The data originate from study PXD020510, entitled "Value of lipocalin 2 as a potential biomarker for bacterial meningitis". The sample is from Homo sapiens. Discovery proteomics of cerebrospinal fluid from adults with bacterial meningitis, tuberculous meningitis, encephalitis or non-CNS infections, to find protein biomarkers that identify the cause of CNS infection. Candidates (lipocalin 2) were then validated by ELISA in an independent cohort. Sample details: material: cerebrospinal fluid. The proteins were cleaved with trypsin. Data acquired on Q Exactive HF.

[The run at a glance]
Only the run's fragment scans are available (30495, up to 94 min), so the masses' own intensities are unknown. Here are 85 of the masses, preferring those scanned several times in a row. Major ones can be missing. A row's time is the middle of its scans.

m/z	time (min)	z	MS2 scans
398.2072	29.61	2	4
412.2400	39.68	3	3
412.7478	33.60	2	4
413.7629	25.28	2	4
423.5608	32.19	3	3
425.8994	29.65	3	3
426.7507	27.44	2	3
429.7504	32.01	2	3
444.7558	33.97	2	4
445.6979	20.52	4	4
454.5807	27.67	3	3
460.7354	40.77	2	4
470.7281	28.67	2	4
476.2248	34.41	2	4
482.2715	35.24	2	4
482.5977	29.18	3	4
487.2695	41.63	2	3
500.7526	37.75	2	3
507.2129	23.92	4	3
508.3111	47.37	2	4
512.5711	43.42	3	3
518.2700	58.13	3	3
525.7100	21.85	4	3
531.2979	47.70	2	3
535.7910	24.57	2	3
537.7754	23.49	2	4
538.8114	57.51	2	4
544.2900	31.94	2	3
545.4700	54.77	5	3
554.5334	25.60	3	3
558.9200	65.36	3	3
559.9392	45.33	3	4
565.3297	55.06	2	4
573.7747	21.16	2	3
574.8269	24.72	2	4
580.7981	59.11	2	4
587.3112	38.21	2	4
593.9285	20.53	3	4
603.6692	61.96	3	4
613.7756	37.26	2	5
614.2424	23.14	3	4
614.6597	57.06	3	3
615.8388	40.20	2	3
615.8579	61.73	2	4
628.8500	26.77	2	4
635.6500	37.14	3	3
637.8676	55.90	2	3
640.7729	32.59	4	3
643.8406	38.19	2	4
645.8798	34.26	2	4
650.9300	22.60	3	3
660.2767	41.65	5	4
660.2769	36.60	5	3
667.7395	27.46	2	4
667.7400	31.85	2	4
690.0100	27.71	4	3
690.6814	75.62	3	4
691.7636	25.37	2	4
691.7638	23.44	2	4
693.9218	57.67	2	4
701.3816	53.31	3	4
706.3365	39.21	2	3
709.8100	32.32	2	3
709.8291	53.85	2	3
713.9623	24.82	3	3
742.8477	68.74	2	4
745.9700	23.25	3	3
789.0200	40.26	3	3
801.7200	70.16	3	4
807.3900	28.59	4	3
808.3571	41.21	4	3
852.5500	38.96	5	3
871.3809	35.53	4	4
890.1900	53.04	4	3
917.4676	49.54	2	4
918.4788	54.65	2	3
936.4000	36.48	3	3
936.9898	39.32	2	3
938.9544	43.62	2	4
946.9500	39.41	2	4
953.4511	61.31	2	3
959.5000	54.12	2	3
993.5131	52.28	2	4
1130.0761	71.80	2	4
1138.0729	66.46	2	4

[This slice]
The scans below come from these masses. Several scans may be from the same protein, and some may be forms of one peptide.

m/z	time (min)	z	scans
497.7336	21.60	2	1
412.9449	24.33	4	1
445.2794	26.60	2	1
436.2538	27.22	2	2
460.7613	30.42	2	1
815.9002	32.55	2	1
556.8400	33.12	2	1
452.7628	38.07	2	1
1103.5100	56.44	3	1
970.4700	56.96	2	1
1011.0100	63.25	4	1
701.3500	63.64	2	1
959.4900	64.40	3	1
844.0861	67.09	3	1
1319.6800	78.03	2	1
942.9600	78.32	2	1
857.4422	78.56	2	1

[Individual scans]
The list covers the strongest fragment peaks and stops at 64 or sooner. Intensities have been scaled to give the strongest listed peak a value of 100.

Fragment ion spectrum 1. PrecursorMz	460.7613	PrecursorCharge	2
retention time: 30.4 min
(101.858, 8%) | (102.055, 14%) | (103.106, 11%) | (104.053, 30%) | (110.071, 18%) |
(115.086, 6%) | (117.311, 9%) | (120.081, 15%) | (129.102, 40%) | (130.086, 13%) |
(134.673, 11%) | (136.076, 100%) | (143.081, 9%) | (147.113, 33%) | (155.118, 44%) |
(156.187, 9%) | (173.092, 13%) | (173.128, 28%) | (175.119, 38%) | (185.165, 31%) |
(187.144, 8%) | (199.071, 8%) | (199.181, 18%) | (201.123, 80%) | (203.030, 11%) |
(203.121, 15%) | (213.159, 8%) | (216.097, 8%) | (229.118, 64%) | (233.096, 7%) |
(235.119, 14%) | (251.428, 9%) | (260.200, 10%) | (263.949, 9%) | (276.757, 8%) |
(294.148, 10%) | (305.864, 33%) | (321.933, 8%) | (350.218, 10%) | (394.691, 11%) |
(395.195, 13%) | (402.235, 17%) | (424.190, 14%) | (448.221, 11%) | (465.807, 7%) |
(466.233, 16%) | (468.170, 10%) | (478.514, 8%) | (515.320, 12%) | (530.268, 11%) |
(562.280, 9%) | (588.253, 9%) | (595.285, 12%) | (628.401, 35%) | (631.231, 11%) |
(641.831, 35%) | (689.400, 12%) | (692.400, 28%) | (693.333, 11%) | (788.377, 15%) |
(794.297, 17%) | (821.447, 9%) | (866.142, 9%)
Proposed peptides:
  VEIIATM[Oxidation]K, 0.99
Fragment annotation:
mz,ion
147.113,y1
294.148,y2
395.195,y3
466.233,y4
692.400,y6
821.447,y7
229.118,b2
129.102,y1-H2O
130.086,y1-NH3
402.235,y4-CH4SO
448.221,y4-H2O
515.320,y5-CH4SO
628.401,y6-CH4SO
201.123,a2
102.055,immonium E
104.053,immonium M

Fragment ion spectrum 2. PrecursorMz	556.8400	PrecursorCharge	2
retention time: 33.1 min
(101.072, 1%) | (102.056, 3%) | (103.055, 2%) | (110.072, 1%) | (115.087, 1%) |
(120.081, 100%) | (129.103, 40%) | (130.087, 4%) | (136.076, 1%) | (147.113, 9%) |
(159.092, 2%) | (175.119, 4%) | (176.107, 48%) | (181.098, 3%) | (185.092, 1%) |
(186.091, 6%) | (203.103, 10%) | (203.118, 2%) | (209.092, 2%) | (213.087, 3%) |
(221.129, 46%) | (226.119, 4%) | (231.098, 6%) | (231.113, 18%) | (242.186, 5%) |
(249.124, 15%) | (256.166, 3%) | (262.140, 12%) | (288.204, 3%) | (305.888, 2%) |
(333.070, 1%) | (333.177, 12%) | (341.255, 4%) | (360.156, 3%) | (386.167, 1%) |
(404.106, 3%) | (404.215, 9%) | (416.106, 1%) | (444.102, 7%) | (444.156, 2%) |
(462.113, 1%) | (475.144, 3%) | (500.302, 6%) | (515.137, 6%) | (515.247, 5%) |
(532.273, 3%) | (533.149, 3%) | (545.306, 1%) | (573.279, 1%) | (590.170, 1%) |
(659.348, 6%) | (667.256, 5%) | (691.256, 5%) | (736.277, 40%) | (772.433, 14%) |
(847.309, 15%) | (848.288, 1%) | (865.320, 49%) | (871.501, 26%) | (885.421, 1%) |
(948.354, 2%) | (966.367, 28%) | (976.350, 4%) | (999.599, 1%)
Proposed peptides:
  IKVLNQELR, 0.90
Fragment annotation:
mz,ion
175.119,y1
288.204,y2
545.306,y4
659.348,y5
772.433,y6
871.501,y7
999.599,y8
500.302,y8++
242.186,b2
341.255,b3
101.072,immonium Q
102.056,immonium E

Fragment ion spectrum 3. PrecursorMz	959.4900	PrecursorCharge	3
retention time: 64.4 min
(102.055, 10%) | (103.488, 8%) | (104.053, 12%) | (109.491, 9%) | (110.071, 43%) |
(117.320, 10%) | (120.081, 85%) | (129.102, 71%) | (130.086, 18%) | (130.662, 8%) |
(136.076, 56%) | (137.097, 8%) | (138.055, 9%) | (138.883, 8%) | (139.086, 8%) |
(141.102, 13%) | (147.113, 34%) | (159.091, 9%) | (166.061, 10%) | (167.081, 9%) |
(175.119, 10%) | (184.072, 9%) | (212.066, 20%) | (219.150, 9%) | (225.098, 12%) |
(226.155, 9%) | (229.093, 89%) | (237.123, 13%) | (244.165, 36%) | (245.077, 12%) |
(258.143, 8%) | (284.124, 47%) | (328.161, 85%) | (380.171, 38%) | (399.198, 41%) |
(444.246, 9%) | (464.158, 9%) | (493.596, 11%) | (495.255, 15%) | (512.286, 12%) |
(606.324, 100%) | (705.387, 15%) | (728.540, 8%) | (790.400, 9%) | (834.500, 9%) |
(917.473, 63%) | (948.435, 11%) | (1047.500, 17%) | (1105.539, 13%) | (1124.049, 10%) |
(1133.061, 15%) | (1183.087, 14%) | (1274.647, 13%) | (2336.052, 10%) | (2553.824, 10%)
Proposed peptides:
  NNVALVGVMSHELGHVLGMPDVPFNTK isolated at M+1, 0.90
Fragment annotation:
mz,ion
147.113,y1
606.324,y5
705.387,y6
917.473,y8
1105.539,y10
1133.061,y21++
1274.647,y24++
229.093,b2
328.161,b3
399.198,b4
512.286,b5
129.102,y1-H2O
130.086,y1-NH3
1124.049,y21-H2O++
212.066,b2-NH3
495.255,b5-NH3
225.098,internal SH
102.055,immonium E
104.053,immonium M
110.071,immonium H
120.081,immonium F

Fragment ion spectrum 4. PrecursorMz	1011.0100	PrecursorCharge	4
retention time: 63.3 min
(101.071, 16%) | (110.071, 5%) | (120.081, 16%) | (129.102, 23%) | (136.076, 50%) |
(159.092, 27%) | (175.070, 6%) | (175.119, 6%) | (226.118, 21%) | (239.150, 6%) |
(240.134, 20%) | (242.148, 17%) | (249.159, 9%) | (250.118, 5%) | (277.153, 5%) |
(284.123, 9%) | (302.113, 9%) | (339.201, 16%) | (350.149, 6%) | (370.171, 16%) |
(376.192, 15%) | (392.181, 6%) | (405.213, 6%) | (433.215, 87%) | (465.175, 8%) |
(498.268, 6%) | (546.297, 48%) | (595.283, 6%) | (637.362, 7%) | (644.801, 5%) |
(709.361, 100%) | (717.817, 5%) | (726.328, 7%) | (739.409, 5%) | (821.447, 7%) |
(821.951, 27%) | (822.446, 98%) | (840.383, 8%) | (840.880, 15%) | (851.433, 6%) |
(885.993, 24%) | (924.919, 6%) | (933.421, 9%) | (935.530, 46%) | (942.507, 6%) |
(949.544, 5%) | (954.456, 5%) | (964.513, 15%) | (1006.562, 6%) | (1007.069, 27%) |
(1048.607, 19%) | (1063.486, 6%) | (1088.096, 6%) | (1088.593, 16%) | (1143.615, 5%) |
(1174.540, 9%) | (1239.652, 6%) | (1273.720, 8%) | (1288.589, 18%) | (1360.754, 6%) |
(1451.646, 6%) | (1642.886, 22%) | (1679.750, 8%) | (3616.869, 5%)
Proposed peptides:
  SSQSLLHSNGYNYLDWYLQKPGQSPQLLIYLGSNR isolated at M+1, 0.80
  SSQSLLHSNGYNYLDWYLQ[Deamidated]KPGQSPQLLIYLGSNR, 0.10
Deamidation and a 13C precursor both add about 1 Da.
Fragment annotation (best match):
mz,ion
175.119,y1
376.192,y3
433.215,y4
546.297,y5
709.361,y6
822.446,y7
935.530,y8
1048.607,y9
1273.720,y11
637.362,y11++
1360.754,y12
1642.886,y15
821.951,y15++
885.993,y16++
1006.562,y18++
1088.096,y19++
175.070,b2
954.456,b9
1174.540,b11
1288.589,b12
644.801,b12++
1451.646,b13
726.328,b13++
1679.750,b15
840.383,b15++
933.421,b16++
717.817,b13-NH3++
924.919,b16-NH3++
226.118,internal PQ
242.148,internal LQ
249.159,internal YL-CO
277.153,internal YL
302.113,internal DW
339.201,internal PQL
350.149,internal WY
370.171,internal PGQS
392.181,internal YLD
405.213,internal YLQ
465.175,internal DWY
595.283,internal PGQSPQ
101.071,immonium Q
110.071,immonium H
136.076,immonium Y
159.092,immonium W
840.880,b15++ iso1
1007.069,y18++ iso1
1088.593,y19++ iso1

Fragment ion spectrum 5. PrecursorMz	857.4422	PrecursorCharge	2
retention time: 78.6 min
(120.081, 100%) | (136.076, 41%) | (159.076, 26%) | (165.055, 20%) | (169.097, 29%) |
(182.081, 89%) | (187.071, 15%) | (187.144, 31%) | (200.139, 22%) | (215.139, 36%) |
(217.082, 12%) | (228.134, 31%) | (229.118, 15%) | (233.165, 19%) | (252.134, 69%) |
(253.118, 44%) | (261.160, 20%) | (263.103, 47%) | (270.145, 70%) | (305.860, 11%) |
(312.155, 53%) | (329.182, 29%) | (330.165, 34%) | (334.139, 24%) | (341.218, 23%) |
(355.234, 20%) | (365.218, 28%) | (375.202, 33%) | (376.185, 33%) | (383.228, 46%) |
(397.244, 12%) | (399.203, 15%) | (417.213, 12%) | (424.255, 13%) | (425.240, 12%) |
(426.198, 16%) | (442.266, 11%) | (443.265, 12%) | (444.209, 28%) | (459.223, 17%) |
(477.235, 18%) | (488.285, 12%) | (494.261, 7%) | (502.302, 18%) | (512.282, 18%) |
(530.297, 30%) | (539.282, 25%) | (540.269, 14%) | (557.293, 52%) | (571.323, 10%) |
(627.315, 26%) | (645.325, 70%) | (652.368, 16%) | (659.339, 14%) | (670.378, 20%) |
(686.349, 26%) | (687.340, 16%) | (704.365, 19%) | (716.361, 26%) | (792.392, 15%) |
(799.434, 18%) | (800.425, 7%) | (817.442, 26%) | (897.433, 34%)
Proposed peptides: none found

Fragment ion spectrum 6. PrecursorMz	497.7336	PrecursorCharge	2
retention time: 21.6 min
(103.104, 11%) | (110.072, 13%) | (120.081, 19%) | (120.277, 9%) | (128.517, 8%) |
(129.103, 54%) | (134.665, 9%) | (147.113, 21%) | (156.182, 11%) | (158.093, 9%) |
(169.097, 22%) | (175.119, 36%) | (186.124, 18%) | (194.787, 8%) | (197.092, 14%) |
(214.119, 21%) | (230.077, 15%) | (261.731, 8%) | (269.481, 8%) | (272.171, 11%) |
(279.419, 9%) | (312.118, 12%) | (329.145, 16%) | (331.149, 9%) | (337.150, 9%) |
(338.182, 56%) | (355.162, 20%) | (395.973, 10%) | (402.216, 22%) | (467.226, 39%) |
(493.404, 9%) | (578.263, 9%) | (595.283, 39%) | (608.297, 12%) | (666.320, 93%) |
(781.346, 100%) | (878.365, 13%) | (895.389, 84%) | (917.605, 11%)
Proposed peptides:
  VNDAQEYR, 0.99
Fragment annotation:
mz,ion
175.119,y1
338.182,y2
467.226,y3
595.283,y4
666.320,y5
781.346,y6
895.389,y7
214.119,b2
329.145,b3
158.093,y1-NH3
878.365,y7-NH3
197.092,b2-NH3
312.118,b3-NH3
186.124,a2
230.077,internal ND

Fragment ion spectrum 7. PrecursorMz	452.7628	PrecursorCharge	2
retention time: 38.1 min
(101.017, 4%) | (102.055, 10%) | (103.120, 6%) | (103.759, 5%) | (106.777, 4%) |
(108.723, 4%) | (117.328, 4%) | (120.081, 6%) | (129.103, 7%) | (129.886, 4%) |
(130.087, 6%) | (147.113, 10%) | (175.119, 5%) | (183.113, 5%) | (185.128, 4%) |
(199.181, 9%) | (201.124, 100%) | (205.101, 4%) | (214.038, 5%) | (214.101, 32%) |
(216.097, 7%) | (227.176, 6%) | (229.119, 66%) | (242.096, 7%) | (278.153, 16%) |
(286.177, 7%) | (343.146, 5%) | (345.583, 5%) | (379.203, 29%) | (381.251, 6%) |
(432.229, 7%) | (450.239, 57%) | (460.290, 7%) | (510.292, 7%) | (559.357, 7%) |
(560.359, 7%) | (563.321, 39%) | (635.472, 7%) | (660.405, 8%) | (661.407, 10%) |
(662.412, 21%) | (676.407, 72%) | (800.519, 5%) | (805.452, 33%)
Compared with scan 1, this peptide measures about 16.00 Da lighter. Recurring here: that scan's b2 and y1. Shifted by that mass: scan 1's y2 to 278.153, y3 to 379.203, y4 to 450.239, y6 to 676.407, y7 to 805.452.
Proposed peptides:
  VEIIATMK, 0.99
Fragment annotation:
mz,ion
147.113,y1
278.153,y2
379.203,y3
450.239,y4
563.321,y5
676.407,y6
805.452,y7
229.119,b2
129.103,y1-H2O
130.087,y1-NH3
432.229,y4-H2O
201.124,a2
185.128,internal IA
199.181,internal II-CO
227.176,internal II
286.177,internal IAT
102.055,immonium E

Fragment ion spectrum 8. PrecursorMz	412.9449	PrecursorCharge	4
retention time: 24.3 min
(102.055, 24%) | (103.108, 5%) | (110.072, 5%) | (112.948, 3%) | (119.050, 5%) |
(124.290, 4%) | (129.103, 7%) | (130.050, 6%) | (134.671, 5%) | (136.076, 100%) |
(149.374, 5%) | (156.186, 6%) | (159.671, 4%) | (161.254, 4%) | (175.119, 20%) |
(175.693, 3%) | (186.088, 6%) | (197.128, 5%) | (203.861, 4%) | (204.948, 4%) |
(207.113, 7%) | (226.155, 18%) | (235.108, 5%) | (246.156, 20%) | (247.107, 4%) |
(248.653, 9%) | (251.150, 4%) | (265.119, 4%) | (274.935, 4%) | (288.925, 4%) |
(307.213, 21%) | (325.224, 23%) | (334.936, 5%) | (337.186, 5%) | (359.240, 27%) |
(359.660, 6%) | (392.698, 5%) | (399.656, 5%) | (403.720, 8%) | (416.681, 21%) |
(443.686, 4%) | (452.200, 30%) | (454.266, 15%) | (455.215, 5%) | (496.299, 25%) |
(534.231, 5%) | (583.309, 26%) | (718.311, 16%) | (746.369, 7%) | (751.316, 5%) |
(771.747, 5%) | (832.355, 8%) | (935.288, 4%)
Proposed peptides:
  KPVEEYANC[+119.0041]HLAR, 0.40
Fragment annotation:
mz,ion
175.119,y1
246.156,y2
359.240,y3
496.299,y4
248.653,y4++
718.311,y5
359.660,y5++
832.355,y6
416.681,y6++
452.200,y7++
226.155,b2
325.224,b3
454.266,b4
583.309,b5
746.369,b6
443.686,y7-NH3++
307.213,b3-H2O
186.088,internal AN
197.128,internal PV
207.113,internal YA-CO
235.108,internal YA
251.150,internal HL
455.215,internal PVEE
102.055,immonium E
110.072,immonium H
136.076,immonium Y

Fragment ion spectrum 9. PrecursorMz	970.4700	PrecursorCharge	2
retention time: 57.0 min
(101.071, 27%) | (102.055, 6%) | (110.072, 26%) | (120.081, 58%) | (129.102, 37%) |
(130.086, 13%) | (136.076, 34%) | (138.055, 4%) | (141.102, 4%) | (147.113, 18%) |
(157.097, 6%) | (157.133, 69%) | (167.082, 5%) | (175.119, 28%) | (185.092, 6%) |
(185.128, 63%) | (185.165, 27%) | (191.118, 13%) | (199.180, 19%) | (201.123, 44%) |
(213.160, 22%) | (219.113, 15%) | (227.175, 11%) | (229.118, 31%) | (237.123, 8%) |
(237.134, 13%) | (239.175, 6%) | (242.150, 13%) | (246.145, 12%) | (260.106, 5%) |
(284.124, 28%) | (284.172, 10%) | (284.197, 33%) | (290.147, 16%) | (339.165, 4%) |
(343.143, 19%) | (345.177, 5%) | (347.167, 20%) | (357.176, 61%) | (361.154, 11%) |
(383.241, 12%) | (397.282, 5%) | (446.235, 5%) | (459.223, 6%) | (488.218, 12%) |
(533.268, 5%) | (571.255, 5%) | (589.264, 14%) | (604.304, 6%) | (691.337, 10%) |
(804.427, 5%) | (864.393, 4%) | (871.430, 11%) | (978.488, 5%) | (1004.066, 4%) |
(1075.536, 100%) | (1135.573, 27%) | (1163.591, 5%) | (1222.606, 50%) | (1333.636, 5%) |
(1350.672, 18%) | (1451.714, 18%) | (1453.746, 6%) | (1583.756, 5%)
Proposed peptides:
  CAIQMTQSPSSLSASVGDR isolated at M+2, 0.85
Fragment annotation:
mz,ion
175.119,y1
290.147,y2
347.167,y3
446.235,y4
533.268,y5
604.304,y6
691.337,y7
804.427,y8
978.488,y10
1075.536,y11
101.071,immonium Q

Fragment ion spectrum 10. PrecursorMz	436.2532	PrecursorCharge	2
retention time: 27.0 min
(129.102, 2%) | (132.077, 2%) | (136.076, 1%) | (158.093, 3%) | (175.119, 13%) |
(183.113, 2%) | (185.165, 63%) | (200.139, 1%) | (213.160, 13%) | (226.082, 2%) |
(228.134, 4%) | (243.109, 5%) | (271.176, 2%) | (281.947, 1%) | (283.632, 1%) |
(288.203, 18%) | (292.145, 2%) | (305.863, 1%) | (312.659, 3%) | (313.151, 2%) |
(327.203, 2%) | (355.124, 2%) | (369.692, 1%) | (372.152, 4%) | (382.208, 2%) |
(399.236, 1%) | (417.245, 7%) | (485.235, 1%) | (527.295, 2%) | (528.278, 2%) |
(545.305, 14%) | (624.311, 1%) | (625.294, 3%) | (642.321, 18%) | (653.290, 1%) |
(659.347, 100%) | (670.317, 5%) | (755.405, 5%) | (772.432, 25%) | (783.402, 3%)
Against scan 2, this peptide measures about 241.17 Da lighter. The peaks in common include that scan's y1, y2, y4, y5 and y6.
Proposed peptides:
  VLNQELR, 0.99
Fragment annotation:
mz,ion
175.119,y1
288.203,y2
417.245,y3
545.305,y4
659.347,y5
772.432,y6
213.160,b2
327.203,b3
158.093,y1-NH3
271.176,y2-NH3
399.236,y3-H2O
527.295,y4-H2O
528.278,y4-NH3
642.321,y5-NH3
755.405,y6-NH3
185.165,a2
200.139,internal LN-CO
228.134,internal LN
243.109,internal NQ
372.152,internal NQE
485.235,internal LNQE

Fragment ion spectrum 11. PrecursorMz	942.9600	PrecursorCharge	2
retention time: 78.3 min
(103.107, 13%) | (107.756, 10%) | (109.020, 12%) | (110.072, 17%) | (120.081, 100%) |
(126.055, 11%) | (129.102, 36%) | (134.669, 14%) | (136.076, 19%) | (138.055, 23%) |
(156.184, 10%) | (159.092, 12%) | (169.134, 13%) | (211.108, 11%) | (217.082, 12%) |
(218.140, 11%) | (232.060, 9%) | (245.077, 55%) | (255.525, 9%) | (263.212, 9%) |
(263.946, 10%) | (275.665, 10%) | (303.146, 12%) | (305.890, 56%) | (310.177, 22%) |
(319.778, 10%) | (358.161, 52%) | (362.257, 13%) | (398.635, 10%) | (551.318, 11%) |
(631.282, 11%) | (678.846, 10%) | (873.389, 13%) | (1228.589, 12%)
Proposed peptides:
  EDLIWELLNQAQEHF, 0.90
Fragment annotation:
mz,ion
303.146,y2
631.282,y5
873.389,y7
1228.589,y10
245.077,b2
358.161,b3
217.082,a2
110.072,immonium H
120.081,immonium F
159.092,immonium W

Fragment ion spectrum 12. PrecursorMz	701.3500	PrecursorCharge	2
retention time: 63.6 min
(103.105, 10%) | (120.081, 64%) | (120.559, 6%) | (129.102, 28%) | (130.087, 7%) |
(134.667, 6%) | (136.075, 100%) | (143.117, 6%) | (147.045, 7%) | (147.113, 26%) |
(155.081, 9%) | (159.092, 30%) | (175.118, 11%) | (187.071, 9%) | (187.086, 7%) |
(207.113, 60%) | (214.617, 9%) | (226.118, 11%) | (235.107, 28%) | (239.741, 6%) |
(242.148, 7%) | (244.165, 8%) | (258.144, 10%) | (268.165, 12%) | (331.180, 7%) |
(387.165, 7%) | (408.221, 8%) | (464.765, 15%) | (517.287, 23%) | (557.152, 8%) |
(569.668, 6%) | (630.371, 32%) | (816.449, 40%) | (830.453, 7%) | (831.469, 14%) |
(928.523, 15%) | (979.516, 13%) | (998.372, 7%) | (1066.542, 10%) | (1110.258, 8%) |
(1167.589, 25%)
Proposed peptides:
  SFTSYWIGWVR, 0.99
Fragment annotation:
mz,ion
175.118,y1
517.287,y4
630.371,y5
816.449,y6
979.516,y7
1066.542,y8
1167.589,y9
235.107,b2
207.113,a2
120.081,immonium F
136.075,immonium Y
159.092,immonium W

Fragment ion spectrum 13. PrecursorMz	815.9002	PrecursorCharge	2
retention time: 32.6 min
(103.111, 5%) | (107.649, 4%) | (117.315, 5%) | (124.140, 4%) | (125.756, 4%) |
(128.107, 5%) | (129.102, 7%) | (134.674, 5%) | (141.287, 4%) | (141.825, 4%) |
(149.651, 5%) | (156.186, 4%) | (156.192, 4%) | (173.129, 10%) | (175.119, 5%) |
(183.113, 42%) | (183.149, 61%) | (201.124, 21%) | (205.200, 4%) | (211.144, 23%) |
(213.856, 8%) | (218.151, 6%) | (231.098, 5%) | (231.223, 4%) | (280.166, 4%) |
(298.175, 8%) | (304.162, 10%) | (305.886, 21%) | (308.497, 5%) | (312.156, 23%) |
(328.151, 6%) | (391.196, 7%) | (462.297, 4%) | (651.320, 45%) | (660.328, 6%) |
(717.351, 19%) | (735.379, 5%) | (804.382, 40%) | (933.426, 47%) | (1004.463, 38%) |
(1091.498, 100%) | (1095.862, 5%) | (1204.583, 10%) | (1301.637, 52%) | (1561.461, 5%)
Proposed peptides:
  VTEPISAESGEQVER, 0.99
Fragment annotation:
mz,ion
175.119,y1
304.162,y2
660.328,y5
717.351,y6
804.382,y7
933.426,y8
1004.463,y9
1091.498,y10
1204.583,y11
1301.637,y12
651.320,y12++
201.124,b2
183.113,b2-H2O
312.156,b3-H2O
173.129,a2
183.149,internal PI-CO
211.144,internal PI
231.098,internal TE
280.166,internal PIS-H2O
298.175,internal PIS
328.151,internal TEP

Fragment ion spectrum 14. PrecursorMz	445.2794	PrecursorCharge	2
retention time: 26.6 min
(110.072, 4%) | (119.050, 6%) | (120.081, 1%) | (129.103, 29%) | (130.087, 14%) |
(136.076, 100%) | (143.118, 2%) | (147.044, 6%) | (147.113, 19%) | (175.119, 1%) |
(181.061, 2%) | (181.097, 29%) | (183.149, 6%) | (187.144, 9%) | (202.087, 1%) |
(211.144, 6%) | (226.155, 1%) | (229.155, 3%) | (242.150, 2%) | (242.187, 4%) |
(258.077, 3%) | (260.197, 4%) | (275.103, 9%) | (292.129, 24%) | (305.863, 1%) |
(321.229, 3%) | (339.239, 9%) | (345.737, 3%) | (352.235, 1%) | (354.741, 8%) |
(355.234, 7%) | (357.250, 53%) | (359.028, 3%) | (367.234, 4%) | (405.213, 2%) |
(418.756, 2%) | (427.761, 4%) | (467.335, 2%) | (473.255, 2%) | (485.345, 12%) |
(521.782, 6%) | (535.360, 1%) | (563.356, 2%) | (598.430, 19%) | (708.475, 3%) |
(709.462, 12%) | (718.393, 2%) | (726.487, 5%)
Proposed peptides:
  YQIKPLK, 0.99
Fragment annotation:
mz,ion
147.113,y1
260.197,y2
357.250,y3
485.345,y4
598.430,y5
726.487,y6
292.129,b2
405.213,b3
129.103,y1-H2O
130.087,y1-NH3
242.187,y2-H2O
339.239,y3-H2O
467.335,y4-H2O
709.462,y6-NH3
355.234,y6-NH3++
275.103,b2-NH3
183.149,internal PL-CO
211.144,internal PL
226.155,internal KP
242.150,internal QI
136.076,immonium Y

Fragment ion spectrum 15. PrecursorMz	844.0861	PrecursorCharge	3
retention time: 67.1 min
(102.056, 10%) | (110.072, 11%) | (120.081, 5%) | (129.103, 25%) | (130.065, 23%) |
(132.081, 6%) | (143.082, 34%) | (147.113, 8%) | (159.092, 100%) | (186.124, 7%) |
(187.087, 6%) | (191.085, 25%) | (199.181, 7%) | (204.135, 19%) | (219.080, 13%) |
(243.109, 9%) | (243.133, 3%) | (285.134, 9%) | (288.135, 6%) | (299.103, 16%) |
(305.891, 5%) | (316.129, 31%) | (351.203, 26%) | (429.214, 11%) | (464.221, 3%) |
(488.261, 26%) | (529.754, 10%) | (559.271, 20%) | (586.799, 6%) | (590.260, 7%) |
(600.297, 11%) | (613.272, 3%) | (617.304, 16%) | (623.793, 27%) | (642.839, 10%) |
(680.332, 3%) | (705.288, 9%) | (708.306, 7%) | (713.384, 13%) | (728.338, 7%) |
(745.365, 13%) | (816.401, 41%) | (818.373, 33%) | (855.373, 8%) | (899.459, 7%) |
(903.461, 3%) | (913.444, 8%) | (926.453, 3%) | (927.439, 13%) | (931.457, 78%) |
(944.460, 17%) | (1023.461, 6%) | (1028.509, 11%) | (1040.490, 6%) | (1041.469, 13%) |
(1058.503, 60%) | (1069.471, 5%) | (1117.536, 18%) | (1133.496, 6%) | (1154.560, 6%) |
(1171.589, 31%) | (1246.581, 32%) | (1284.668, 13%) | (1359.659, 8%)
Proposed peptides:
  SMGGKEDLIWELLNQAQEHFGK, 0.99
Fragment annotation:
mz,ion
147.113,y1
204.135,y2
351.203,y3
488.261,y4
617.304,y5
745.365,y6
816.401,y7
944.460,y8
1058.503,y9
529.754,y9++
1171.589,y10
1284.668,y11
642.839,y11++
219.080,b2
590.260,b6
705.288,b7
818.373,b8
931.457,b9
1117.536,b10
559.271,b10++
1246.581,b11
623.793,b11++
1359.659,b12
680.332,b12++
129.103,y1-H2O
186.124,y2-H2O
728.338,y6-NH3
926.453,y8-H2O
927.439,y8-NH3
464.221,y8-NH3++
1040.490,y9-H2O
1041.469,y9-NH3
1154.560,y10-NH3
913.444,b9-H2O
191.085,a2
903.461,a9
243.109,internal NQ
243.133,internal EL
285.134,internal HF
288.135,internal WE-CO
316.129,internal WE
429.214,internal IWE
102.056,immonium E
110.072,immonium H
120.081,immonium F
159.092,immonium W

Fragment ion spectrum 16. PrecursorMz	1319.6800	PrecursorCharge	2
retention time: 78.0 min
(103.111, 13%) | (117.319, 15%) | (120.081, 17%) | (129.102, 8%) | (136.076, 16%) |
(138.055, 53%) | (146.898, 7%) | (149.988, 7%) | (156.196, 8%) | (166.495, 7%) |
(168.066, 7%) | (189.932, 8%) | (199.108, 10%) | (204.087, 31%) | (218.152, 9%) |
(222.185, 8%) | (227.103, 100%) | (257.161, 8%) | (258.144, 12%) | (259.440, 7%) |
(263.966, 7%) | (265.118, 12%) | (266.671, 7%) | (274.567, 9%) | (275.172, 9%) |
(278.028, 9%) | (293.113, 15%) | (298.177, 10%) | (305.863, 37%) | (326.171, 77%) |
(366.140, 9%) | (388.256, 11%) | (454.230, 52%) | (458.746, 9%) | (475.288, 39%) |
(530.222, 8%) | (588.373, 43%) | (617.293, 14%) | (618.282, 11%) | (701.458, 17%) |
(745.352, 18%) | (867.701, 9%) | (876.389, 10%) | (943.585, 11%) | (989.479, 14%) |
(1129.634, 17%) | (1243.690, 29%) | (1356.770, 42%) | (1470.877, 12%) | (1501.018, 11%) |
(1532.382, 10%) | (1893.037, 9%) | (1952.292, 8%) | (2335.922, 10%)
Proposed peptides:
  YEPEVQYQMILNGEEIILSLQK isolated at M+1, 0.95
Fragment annotation:
mz,ion
275.172,y2
388.256,y3
475.288,y4
588.373,y5
701.458,y6
943.585,y8
1129.634,y10
1243.690,y11
1356.770,y12
293.113,b2
618.282,b5
129.102,y1-H2O
257.161,y2-H2O
258.144,y2-NH3
265.118,a2
326.171,internal PEV
454.230,internal PEVQ
617.293,internal PEVQY
745.352,internal PEVQYQ
136.076,immonium Y

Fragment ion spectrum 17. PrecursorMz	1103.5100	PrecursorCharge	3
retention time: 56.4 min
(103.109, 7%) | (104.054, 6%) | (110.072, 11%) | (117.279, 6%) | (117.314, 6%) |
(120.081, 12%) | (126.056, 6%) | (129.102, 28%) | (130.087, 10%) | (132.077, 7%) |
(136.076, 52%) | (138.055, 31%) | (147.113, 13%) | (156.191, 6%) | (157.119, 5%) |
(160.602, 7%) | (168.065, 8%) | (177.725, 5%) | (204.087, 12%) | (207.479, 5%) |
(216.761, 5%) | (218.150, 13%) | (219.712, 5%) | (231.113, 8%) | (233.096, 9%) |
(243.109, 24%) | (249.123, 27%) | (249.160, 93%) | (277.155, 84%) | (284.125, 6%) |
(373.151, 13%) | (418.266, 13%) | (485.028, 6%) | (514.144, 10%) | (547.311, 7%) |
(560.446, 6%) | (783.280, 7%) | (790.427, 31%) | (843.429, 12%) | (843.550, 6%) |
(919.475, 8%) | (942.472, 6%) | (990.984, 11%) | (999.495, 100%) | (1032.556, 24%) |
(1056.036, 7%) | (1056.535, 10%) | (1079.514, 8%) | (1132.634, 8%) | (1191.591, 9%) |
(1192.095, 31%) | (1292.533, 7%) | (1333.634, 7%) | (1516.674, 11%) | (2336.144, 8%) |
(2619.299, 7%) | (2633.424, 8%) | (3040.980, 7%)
Proposed peptides:
  IYMTCPDCPSSIPTDSSNHQVLEAATESLAK, 0.90
Fragment annotation:
mz,ion
147.113,y1
218.150,y2
418.266,y4
547.311,y5
790.427,y8
919.475,y9
1032.556,y10
999.495,y19++
1056.036,y20++
1191.591,y23++
1516.674,y29++
277.155,b2
129.102,y1-H2O
130.087,y1-NH3
990.984,y19-NH3++
249.160,a2
233.096,internal MT
104.054,immonium M
110.072,immonium H
136.076,immonium Y
1056.535,y20++ iso1

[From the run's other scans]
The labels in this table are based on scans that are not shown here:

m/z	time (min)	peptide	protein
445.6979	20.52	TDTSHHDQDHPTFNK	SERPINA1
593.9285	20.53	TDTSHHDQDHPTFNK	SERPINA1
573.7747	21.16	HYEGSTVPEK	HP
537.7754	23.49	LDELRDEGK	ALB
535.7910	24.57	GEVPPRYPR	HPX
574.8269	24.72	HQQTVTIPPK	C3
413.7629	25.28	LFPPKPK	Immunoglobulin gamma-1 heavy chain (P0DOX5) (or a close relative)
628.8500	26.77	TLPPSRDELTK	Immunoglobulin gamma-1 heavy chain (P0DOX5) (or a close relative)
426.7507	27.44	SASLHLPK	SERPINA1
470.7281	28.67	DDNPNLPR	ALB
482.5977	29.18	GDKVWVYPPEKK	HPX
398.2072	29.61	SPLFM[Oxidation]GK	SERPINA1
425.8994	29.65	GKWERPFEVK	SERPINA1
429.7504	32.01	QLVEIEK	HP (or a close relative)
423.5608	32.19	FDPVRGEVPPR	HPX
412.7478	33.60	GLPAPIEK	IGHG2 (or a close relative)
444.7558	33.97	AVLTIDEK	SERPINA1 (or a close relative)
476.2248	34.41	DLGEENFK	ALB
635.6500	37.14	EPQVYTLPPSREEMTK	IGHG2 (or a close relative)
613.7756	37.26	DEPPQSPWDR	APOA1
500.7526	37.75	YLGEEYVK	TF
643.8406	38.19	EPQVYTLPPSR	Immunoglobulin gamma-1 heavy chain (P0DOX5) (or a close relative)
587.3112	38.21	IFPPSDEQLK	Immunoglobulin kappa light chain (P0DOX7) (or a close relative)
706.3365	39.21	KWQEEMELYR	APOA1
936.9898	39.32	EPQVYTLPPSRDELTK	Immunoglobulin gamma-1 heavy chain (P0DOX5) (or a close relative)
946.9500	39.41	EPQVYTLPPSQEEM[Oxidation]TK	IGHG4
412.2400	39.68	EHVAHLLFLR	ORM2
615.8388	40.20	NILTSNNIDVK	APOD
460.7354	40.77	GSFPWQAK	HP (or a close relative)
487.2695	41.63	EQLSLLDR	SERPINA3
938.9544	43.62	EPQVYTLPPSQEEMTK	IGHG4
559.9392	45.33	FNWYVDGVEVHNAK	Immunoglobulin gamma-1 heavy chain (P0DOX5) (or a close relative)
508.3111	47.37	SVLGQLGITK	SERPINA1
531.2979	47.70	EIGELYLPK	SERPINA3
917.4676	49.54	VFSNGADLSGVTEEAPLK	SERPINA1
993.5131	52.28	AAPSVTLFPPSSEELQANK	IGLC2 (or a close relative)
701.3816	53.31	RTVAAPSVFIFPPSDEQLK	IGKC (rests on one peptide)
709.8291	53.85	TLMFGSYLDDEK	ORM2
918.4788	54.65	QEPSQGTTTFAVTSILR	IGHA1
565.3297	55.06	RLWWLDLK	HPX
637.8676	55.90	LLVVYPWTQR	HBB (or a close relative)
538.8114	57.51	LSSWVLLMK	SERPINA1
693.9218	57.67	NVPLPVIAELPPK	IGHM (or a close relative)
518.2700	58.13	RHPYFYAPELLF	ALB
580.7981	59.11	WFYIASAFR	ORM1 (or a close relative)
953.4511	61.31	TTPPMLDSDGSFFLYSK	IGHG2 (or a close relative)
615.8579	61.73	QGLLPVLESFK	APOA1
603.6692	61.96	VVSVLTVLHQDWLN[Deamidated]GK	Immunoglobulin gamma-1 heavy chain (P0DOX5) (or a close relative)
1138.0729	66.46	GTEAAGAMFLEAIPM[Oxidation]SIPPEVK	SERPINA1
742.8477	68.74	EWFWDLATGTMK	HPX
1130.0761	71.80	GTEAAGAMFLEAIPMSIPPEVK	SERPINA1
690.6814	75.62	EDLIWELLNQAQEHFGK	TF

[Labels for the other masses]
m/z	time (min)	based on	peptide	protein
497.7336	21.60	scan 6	VNDAQEYR	FETUB
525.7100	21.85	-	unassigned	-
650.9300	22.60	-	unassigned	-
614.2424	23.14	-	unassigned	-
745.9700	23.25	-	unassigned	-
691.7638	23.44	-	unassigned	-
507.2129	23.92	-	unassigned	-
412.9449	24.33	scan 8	KPVEEYANC[+119.0041]HLAR (only a guess)	TF, if the peptide is right
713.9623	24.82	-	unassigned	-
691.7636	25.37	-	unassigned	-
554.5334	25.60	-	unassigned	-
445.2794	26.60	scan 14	YQIKPLK	ADAMDEC1
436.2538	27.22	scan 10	VLNQELR	APOD
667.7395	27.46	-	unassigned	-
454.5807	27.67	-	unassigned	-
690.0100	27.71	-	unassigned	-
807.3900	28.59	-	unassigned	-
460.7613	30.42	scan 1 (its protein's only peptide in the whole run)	VEIIATM[Oxidation]K	CXCL10 (rests on one peptide)
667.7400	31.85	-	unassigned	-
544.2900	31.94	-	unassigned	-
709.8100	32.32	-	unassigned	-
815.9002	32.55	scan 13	VTEPISAESGEQVER	APOL1
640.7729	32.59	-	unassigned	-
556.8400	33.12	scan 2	IKVLNQELR	APOD
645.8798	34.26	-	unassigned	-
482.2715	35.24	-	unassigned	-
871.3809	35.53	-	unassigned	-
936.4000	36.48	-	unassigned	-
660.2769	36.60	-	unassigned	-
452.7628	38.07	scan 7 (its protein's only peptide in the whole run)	VEIIATMK	CXCL10 (rests on one peptide)
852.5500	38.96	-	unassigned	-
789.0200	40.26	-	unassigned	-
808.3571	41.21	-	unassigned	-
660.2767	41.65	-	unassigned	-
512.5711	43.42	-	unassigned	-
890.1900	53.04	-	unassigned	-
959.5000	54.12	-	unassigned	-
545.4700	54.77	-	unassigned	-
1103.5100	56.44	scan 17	IYMTCPDCPSSIPTDSSNHQVLEAATESLAK	FETUB
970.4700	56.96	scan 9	CAIQMTQSPSSLSASVGDR isolated at M+2	IGKV1-6
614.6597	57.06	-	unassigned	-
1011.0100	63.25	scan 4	SSQSLLHSNGYNYLDWYLQKPGQSPQLLIYLGSNR isolated at M+1 (uncertain)	IGKV2D-28
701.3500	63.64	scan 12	SFTSYWIGWVR	IGHV5-51
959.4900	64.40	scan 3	NNVALVGVMSHELGHVLGMPDVPFNTK isolated at M+1	ADAMDEC1
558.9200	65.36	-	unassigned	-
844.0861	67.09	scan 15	SMGGKEDLIWELLNQAQEHFGK	TF
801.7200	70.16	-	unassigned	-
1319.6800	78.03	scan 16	YEPEVQYQMILNGEEIILSLQK isolated at M+1	ADAMDEC1
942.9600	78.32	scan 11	EDLIWELLNQAQEHF	TF
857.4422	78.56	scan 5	unassigned	-

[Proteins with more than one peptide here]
- Scans 2 and 10: 2 peptides of Apolipoprotein D (APOD, P05090). These scans cover residues 74-82 of its 189 residues.
- Scans 3, 14 and 16: 3 peptides of ADAM DEC1 (ADAMDEC1, O15204). These scans cover residues 72-93, 157-163 and 342-368 of its 470 residues.
- Scans 6 and 17: 2 peptides of Fetuin-B (FETUB, Q9UGM5). These scans cover residues 67-74 and 147-177 of its 382 residues.
- Scans 11 and 15: 2 peptides of Serotransferrin (TF, P02787). These scans cover residues 274-295 of its 698 residues. Scan 8 may belong here too.